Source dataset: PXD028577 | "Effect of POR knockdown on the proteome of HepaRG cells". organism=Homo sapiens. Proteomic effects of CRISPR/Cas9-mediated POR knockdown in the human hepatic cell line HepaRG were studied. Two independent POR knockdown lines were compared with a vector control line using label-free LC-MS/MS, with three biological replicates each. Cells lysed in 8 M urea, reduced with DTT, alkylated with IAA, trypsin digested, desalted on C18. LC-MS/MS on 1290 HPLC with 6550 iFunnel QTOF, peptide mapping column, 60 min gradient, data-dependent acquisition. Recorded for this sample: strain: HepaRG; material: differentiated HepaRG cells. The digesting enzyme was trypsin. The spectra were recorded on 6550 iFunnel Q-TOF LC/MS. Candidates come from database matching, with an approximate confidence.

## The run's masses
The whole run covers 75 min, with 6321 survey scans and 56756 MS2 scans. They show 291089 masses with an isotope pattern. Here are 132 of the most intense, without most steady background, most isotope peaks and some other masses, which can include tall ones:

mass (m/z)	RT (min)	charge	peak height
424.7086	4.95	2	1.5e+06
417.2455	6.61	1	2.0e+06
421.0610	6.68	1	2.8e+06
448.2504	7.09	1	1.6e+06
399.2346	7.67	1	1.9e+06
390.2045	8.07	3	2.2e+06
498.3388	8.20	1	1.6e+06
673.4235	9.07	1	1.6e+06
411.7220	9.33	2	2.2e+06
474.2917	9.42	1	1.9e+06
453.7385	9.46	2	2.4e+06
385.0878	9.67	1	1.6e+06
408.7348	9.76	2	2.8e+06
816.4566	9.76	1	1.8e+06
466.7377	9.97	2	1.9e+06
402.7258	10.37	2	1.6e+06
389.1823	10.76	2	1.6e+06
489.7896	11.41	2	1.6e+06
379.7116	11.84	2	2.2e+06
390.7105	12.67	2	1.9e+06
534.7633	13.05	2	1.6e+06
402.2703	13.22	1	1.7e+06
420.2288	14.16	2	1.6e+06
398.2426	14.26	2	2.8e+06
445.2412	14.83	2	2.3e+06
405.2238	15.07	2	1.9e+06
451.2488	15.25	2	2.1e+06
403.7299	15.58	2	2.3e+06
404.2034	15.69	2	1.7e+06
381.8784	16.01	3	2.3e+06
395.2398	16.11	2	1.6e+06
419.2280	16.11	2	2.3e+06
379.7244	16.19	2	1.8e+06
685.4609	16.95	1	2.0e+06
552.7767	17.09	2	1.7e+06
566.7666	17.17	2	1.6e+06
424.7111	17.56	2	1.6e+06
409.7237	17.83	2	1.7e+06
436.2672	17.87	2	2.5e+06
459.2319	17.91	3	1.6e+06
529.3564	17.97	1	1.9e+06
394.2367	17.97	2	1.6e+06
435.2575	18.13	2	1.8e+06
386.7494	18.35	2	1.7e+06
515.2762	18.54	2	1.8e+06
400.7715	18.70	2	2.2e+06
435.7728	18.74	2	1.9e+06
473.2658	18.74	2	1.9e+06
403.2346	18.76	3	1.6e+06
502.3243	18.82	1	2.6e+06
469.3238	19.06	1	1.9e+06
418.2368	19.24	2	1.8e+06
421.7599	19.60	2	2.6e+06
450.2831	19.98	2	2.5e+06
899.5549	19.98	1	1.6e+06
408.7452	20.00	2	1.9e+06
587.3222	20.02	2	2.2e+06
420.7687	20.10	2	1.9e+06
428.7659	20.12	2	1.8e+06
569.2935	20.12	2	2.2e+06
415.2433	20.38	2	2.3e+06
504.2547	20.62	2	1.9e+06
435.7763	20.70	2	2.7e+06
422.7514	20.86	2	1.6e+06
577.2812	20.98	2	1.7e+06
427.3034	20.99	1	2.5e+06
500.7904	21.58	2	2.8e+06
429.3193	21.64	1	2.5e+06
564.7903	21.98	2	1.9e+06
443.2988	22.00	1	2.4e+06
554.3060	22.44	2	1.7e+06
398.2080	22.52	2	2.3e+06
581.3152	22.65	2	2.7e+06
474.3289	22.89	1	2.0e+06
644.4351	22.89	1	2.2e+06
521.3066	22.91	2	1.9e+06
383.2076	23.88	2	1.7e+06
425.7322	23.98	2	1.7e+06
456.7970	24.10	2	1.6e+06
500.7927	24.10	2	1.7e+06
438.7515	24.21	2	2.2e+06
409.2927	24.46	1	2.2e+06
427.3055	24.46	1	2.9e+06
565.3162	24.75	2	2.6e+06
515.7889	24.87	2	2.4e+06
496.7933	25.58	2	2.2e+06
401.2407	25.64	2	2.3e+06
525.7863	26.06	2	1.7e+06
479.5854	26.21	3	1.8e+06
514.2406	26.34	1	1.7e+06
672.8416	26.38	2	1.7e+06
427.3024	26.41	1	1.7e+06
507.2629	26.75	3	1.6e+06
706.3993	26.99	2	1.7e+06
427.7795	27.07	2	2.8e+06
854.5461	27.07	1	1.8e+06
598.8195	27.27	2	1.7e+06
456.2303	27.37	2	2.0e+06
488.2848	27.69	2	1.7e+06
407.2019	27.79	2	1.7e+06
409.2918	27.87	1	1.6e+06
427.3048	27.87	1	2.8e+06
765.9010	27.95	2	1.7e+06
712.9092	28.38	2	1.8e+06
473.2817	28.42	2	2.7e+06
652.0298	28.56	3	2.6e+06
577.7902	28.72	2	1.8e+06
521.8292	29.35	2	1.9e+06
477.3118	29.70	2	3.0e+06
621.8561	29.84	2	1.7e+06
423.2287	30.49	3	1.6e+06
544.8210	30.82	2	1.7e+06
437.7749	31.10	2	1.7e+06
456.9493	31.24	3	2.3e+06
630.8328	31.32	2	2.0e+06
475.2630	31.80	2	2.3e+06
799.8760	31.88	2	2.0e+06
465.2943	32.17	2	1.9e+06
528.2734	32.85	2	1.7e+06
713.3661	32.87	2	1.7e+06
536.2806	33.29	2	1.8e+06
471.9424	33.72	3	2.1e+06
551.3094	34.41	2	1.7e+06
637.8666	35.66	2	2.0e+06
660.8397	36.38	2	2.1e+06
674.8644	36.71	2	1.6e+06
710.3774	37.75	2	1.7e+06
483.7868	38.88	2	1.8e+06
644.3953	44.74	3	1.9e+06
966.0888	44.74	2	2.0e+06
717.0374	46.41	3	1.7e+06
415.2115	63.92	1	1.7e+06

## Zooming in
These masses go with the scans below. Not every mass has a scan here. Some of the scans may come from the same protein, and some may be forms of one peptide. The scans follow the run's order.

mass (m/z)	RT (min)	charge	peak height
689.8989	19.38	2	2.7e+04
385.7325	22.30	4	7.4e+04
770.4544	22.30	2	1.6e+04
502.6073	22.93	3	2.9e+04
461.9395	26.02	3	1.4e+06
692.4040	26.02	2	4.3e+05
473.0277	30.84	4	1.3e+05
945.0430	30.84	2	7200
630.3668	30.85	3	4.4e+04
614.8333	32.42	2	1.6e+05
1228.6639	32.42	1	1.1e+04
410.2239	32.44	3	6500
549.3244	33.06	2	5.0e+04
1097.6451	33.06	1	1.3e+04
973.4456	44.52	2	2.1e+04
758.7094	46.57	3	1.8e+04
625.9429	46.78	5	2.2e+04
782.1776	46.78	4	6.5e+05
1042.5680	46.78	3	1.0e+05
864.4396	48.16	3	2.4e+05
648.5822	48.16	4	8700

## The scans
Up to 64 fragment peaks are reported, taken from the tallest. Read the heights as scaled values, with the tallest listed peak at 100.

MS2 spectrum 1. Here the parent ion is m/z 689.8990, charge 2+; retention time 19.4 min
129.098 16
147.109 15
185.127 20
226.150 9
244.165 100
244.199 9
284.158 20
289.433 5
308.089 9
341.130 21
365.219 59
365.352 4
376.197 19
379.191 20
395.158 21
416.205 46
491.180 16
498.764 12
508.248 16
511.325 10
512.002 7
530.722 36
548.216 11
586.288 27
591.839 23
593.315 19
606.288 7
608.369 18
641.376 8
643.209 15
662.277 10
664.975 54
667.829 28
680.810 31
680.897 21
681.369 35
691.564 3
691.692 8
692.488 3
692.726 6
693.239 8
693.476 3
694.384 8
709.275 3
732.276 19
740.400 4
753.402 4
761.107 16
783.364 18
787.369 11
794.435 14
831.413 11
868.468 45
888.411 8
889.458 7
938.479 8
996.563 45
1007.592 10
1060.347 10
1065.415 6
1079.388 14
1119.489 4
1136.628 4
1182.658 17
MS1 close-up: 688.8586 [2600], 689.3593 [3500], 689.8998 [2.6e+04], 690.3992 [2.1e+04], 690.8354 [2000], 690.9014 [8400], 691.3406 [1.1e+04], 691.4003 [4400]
Matched peaks: y1 (147.109), y2 (244.165), y8 (868.468), y9 (996.563), y11 (1182.658), y11(2+) (591.839), y12(2+) (641.376), b3 (284.158), b5 (511.325), b6 (608.369), b8 (794.435), y7-18 (753.402), b4-18 (365.219), precursor-18(2+) (680.897), precursor-17(2+) (681.369)
Peptide candidates:
#1 PVSVKPGEEVIPK | 99%

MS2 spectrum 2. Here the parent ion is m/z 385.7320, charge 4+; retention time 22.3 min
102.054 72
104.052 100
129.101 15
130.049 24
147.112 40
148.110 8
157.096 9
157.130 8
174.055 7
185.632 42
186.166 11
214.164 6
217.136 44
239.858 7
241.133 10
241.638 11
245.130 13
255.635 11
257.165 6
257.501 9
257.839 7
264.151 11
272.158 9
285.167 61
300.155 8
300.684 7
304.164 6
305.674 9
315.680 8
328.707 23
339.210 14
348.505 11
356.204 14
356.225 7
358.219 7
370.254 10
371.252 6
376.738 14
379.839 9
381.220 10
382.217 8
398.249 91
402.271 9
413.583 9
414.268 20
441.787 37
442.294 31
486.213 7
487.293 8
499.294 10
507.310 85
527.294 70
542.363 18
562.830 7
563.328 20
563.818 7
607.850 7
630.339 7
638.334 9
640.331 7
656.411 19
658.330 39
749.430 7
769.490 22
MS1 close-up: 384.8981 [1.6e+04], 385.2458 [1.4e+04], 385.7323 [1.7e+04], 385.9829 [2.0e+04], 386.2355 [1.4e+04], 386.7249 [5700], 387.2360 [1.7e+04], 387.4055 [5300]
Matched peaks: y1 (147.112), y4 (414.268), y5 (542.363), y6 (656.411), y6(2+) (328.707), y7 (769.490), y7(3+) (257.165), y8(2+) (441.787), y9(2+) (507.310), b2 (285.167), b3 (398.249), b4 (527.294), b4(2+) (264.151), b5 (658.330), b9(2+) (563.818), y1-18 (129.101), y7-17(2+) (376.738), y10-18(2+) (562.830), y10-17(2+) (563.328), b3-17 (381.220), b4-17(2+) (255.635), b5-18 (640.331), a3 (370.254), a4 (499.294), a5 (630.339), internal-MI-28 (217.136), internal-MI (245.130), internal-LNK (356.225), imm E (102.054), imm M (104.052)
Peptide candidates:
#1 RQLEMILNKPGLK | 99%

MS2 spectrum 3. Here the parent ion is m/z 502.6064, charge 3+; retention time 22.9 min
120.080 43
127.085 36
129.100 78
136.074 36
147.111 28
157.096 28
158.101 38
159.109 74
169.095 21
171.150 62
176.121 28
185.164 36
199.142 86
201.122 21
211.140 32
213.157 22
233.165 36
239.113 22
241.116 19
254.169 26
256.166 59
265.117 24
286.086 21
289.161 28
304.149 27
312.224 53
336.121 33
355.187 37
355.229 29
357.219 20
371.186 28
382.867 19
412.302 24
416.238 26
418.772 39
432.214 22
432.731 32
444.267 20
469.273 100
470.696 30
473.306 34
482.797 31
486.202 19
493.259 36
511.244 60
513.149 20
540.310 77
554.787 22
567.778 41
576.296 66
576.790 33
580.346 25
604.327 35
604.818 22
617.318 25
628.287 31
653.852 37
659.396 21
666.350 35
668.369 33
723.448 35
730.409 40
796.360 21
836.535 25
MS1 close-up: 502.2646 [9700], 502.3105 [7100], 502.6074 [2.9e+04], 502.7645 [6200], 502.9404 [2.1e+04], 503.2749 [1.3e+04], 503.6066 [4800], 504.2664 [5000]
Matched peaks: y3 (432.214), y6 (796.360), y9(2+) (576.296), b2 (157.096), b3 (256.166), b4 (355.229), b12(2+) (666.350), y4-17(2+) (265.117), y8-17(2+) (511.244), y9-17(2+) (567.778), y10-17(2+) (617.318), a2 (129.100), imm Y (136.074)
Peptide candidates:
#1 GVVVLAK(+43.01)SYNEQR | 60%
#2 (+43.01)-GVVVLAKSYNEQR | 5%
#3 something else | 35%
These differ only in where the modification sits.

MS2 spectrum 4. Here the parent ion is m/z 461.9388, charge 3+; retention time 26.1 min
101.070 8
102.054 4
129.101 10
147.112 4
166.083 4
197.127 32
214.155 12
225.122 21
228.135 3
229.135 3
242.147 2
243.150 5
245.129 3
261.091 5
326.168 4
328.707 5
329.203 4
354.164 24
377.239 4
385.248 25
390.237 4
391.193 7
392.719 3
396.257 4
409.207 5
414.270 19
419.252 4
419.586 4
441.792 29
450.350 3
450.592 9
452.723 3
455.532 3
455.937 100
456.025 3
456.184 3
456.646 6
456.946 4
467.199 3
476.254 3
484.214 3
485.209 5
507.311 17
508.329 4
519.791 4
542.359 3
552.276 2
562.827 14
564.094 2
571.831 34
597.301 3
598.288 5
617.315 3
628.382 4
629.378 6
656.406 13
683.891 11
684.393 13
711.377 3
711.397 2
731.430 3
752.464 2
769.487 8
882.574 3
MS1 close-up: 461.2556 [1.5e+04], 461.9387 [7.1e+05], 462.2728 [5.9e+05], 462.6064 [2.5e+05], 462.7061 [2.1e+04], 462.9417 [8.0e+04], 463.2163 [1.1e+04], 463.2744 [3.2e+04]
Relative to scan 2, the neutral mass is about 156.10 Da lighter. Recurring here: scan 2's y1, y4, y5, y6, y6(2+), y7, y8(2+) and y9(2+). Moved by the same mass: scan 2's b3 to 242.147 (b2 here).
Matched peaks: y1 (147.112), y4 (414.270), y5 (542.359), y6 (656.406), y6(2+) (328.707), y7 (769.487), y7(2+) (385.248), y8 (882.574), y8(2+) (441.792), y9(2+) (507.311), y10(2+) (571.831), y11(3+) (419.252), b2 (242.147), y1-18 (129.101), y4-18 (396.257), y7-17 (752.464), y10-18(2+) (562.827), b2-17 (225.122), b3-17 (354.164), b4-17 (485.209), b5-18 (597.301), b5-17 (598.288), b6-17 (711.377), a1 (101.070), a2 (214.155), precursor-18(3+) (455.937), internal-LN (228.135), internal-MI (245.129), internal-EM (261.091), imm E (102.054), y11(3+) iso1 (419.586)
Peptide candidates:
#1 QLEMILNKPGLK | 99%

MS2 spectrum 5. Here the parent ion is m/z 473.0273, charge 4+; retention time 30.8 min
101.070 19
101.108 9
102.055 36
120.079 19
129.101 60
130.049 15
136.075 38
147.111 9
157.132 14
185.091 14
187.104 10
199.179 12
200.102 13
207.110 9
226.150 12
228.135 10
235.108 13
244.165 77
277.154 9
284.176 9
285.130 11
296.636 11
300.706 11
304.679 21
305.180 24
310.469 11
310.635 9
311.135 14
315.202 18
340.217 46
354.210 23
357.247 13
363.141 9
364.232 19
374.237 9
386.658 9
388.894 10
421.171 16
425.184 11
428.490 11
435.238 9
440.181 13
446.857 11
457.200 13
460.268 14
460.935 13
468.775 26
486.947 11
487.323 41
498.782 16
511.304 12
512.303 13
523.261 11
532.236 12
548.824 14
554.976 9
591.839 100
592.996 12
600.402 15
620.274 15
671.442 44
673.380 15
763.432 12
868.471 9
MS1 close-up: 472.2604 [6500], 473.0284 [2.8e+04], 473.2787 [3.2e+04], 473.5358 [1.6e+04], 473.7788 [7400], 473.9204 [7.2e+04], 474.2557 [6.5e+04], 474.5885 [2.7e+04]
Relative to scan 1, this peptide measures about 510.30 Da heavier. Recurring here: that scan's y1, y2, y8 and y11(2+).
Matched peaks: y1 (147.111), y2 (244.165), y3 (357.247), y8 (868.471), y9(2+) (498.782), y11(2+) (591.839), y13(3+) (460.268), y14(2+) (763.432), y15(3+) (554.976), b3 (364.232), b4 (511.304), b5(2+) (304.679), b6(2+) (354.210), y1-18 (129.101), y3-17 (340.217), y5-18(2+) (284.176), a2 (199.179), precursor-17(4+) (468.775), internal-SVK (315.202), imm K (101.108), imm E (102.055), imm F (120.079)
Peptide candidates:
#1 LIHFPVSVKPGEEVIPK | 99%

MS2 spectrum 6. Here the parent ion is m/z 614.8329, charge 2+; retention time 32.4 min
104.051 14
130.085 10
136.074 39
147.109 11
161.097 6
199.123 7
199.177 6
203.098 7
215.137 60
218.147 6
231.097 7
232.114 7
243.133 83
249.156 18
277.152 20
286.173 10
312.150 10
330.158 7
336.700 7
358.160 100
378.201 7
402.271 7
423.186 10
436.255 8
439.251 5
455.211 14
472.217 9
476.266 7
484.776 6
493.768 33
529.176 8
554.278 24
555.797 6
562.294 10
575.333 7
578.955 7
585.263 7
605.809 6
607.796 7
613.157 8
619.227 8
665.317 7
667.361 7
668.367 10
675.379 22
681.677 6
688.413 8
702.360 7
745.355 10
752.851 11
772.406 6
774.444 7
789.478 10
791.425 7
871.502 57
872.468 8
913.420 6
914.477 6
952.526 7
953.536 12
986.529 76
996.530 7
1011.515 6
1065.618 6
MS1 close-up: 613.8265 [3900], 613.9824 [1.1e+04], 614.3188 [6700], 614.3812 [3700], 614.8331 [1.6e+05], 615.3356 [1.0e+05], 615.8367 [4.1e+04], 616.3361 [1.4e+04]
Matched peaks: y2 (218.147), y4 (402.271), y5 (562.294), y6 (675.379), y7 (774.444), y8 (871.502), y8(2+) (436.255), y9 (986.529), y9(2+) (493.768), b2 (243.133), b3 (358.160), b4 (455.211), b5 (554.278), b6 (667.361), b9 (1011.515), y1-17 (130.085), a2 (215.137)
Peptide candidates:
#1 LEDPVLC(+57.02)ALAK | 99%

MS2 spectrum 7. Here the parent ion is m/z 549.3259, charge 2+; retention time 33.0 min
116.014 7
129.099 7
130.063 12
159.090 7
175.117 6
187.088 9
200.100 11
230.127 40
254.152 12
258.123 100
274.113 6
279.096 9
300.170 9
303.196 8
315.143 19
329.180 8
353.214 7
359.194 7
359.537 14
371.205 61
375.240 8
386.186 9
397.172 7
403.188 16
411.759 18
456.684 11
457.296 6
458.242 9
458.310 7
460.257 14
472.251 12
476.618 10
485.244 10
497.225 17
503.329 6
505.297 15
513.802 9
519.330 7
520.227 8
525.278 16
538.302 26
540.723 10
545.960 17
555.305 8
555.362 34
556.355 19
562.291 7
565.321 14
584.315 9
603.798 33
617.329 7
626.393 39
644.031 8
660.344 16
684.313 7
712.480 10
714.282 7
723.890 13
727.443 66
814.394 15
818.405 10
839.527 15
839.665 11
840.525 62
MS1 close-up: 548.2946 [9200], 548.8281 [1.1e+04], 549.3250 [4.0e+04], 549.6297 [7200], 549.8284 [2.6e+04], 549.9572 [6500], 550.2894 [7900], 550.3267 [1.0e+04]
Matched peaks: y1 (175.117), y4 (458.310), y5 (555.362), y6 (626.393), y7 (727.443), y8 (840.525), y9(2+) (513.802), b2 (258.123), b3 (371.205), b4 (472.251), y8-18(2+) (411.759), y9-17(2+) (505.297), b5-18 (525.278), a2 (230.127), internal-WI (300.170), imm W (159.090)
Peptide candidates:
#1 AWITAPVALR | 99%

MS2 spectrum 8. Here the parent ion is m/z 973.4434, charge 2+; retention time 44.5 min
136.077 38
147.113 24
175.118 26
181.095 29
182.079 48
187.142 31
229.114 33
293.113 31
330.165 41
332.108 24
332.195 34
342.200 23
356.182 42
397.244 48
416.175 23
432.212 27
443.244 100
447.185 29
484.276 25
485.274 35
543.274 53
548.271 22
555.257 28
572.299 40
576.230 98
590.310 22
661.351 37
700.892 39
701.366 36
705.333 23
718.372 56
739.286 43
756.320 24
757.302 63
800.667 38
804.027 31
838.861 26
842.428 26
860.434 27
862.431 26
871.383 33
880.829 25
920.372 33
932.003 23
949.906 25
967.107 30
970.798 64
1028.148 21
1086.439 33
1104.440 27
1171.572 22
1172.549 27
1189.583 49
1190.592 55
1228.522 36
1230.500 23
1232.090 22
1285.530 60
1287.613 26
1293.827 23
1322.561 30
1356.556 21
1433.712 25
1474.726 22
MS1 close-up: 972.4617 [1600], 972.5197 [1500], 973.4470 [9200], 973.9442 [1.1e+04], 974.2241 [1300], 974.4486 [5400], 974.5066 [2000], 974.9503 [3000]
Matched peaks: y1 (182.079), y6 (757.302), y7 (920.372), y10 (1228.522), y11 (1285.530), y12 (1356.556), b3 (330.165), b4 (443.244), b5 (590.310), b6 (661.351), b7 (718.372), b11 (1189.583), b13 (1433.712), y2-18 (293.113), y6-18 (739.286), b5-18 (572.299), b11-18 (1171.572), b11-17 (1172.549), a2 (187.142), internal-SDE (332.108), internal-IFA (332.195), internal-LDI (342.200), internal-PFSD (447.185), internal-PFSDE (576.230), imm Y (136.077), b11 iso1 (1190.592)
Peptide candidates:
#1 TLDIFAGPPNYPFSDEY | 99%

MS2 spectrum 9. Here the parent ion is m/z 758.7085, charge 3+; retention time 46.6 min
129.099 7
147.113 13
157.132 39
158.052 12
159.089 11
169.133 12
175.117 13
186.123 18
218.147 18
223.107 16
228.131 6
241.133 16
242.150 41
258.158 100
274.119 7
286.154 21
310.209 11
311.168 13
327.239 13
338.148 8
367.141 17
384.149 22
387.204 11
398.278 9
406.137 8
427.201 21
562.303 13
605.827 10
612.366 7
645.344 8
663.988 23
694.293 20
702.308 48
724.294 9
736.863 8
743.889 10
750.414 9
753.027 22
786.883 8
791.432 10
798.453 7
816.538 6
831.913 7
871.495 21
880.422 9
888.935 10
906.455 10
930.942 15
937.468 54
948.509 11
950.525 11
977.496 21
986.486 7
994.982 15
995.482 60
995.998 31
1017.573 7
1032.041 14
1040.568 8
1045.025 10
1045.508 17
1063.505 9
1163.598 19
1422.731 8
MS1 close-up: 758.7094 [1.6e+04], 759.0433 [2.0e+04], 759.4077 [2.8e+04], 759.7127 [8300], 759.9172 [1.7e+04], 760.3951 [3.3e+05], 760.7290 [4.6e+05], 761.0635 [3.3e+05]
Matched peaks: y1 (147.113), y2 (218.147), y5 (562.303), y8 (871.495), y15(2+) (831.913), y16(2+) (888.935), y17(2+) (937.468), y18(2+) (994.982), b2 (286.154), y16-17(2+) (880.422), y18-17(2+) (986.486), a2 (258.158), precursor-17(3+) (753.027), internal-PVL (310.209), imm W (159.089)
Peptide candidates:
#1 WVDPNSPVLLEDPVLC(+57.02)ALAK + a calcium ion in place of two protons (+37.947 Da) (site open) | 40%
#2 something else | 60%

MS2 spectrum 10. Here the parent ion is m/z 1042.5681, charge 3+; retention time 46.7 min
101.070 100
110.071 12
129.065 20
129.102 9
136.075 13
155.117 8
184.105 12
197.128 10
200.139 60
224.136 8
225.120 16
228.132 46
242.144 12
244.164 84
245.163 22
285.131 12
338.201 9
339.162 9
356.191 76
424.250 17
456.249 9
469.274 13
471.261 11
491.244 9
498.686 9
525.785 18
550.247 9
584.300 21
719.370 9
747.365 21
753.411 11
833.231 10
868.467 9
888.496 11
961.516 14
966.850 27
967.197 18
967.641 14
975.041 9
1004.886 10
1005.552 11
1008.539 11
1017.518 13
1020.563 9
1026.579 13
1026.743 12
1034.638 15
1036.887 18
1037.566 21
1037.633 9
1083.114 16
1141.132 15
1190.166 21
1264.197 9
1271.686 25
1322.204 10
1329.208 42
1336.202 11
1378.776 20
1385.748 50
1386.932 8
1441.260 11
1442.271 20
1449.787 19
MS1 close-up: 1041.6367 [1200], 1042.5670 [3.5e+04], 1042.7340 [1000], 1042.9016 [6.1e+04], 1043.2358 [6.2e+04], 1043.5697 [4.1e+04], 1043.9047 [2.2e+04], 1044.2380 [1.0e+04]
Matched peaks: y2 (244.164), y8 (868.467), y13 (1378.776), y16(2+) (888.496), y18(2+) (1026.579), y19(2+) (1083.114), y21(2+) (1190.166), y22(2+) (1271.686), y23(2+) (1329.208), y24(2+) (1385.748), y25(2+) (1449.787), y25(3+) (966.850), b2 (228.132), b3 (356.191), b4 (469.274), b5 (584.300), b6 (747.365), y1-18 (129.102), y7-18 (753.411), y25-17(2+) (1441.260), b3-17 (339.162), a2 (200.139), a6 (719.370), precursor-17(3+) (1036.887), internal-PV (197.128), internal-HF (285.131), internal-LDYV (491.244), imm Q (101.070), imm H (110.071), imm Y (136.075)
Peptide candidates:
#1 NLQLDYVDLYLIHFPVSVKPGEEVIPK | 90%

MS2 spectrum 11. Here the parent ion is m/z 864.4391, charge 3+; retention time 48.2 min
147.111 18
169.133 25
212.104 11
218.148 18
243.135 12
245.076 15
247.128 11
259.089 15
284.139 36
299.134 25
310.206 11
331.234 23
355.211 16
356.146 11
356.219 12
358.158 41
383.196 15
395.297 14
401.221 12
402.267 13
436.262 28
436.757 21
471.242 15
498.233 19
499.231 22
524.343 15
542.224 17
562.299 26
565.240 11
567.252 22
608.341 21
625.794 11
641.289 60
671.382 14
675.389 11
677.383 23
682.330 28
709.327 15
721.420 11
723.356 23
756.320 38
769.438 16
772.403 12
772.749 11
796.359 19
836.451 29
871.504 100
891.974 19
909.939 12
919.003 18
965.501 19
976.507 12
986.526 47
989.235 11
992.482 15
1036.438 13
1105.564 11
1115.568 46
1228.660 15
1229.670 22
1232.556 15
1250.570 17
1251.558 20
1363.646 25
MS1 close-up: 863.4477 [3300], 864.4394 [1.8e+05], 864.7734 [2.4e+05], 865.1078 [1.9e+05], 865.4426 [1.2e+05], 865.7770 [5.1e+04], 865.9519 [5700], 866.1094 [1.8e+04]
Relative to scan 6, the neutral mass is about 1362.64 Da heavier. The peaks in common include scan 6's y2, y4, y5, y6, y8, y8(2+) and y9.
Matched peaks: y1 (147.111), y2 (218.148), y3 (331.234), y4 (402.267), y5 (562.299), y6 (675.389), y8 (871.504), y8(2+) (436.262), y9 (986.526), y10 (1115.568), y11 (1228.660), y12(2+) (671.382), y14(2+) (769.438), b2 (259.089), b3 (356.146), b4 (542.224), b5 (641.289), b6 (756.320), b11 (1250.570), b12 (1363.646), b9-18 (1036.438), b11-18 (1232.556), internal-PN (212.104), internal-LE (243.135), internal-ED (245.076), internal-PW (284.139), internal-PNS (299.134), internal-LLE (356.219), internal-LED (358.158), internal-LLED (471.242), internal-PWVD (498.233), internal-PNSPVL (608.341), internal-PWVDPN (709.327), y11 iso1 (1229.670)
Peptide candidates:
#1 EEPWVDPNSPVLLEDPVLC(+57.02)ALAK | 99%

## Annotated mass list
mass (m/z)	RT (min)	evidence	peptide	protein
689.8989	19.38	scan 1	PVSVKPGEEVIPK	AKR1C1 (or a close relative)
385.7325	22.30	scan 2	RQLEMILNKPGLK	AKR1C1 (or a close relative)
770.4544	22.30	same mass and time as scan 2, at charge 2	RQLEMILNKPGLK	AKR1C1 (or a close relative)
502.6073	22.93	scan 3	GVVVLAK(+43.01)SYNEQR (uncertain)	AKR1C1 (or a close relative), if the peptide is right
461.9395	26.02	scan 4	QLEMILNKPGLK	AKR1C1 (or a close relative)
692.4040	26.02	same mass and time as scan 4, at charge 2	QLEMILNKPGLK	AKR1C1 (or a close relative)
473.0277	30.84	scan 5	LIHFPVSVKPGEEVIPK	AKR1C1 (or a close relative)
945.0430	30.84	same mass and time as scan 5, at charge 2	LIHFPVSVKPGEEVIPK	AKR1C1 (or a close relative)
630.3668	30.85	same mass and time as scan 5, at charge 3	LIHFPVSVKPGEEVIPK	AKR1C1 (or a close relative)
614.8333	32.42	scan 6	LEDPVLC(+57.02)ALAK	AKR1C1 (or a close relative)
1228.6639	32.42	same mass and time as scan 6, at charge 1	LEDPVLC(+57.02)ALAK	AKR1C1 (or a close relative)
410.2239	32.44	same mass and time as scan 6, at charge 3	LEDPVLC(+57.02)ALAK	AKR1C1 (or a close relative)
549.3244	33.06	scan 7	AWITAPVALR	DSG2
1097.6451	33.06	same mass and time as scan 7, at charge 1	AWITAPVALR	DSG2
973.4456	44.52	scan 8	TLDIFAGPPNYPFSDEY	AKR1C1 (or a close relative)
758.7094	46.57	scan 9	WVDPNSPVLLEDPVLC(+57.02)ALAK with a calcium ion in place of two protons (+37.947 Da); the site is not settled (only a guess)	AKR1C1 (or a close relative), if the peptide is right
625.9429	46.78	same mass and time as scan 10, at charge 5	NLQLDYVDLYLIHFPVSVKPGEEVIPK	AKR1C1 (or a close relative)
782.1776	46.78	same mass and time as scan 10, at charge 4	NLQLDYVDLYLIHFPVSVKPGEEVIPK	AKR1C1 (or a close relative)
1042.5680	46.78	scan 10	NLQLDYVDLYLIHFPVSVKPGEEVIPK	AKR1C1 (or a close relative)
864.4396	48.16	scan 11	EEPWVDPNSPVLLEDPVLC(+57.02)ALAK	AKR1C1 (or a close relative)
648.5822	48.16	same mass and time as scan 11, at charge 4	EEPWVDPNSPVLLEDPVLC(+57.02)ALAK	AKR1C1 (or a close relative)

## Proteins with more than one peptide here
- Scans 1, 2, 4, 5, 6, 8, 10 and 11: 8 peptides of Aldo-keto reductase family 1 member C1 (AKR1C1, Q04828). These scans cover residues 105-131, 171-183, 224-246 and 307-323 of its 323 residues. Each could also come from a close relative. Scans 3 and 9 may belong here too.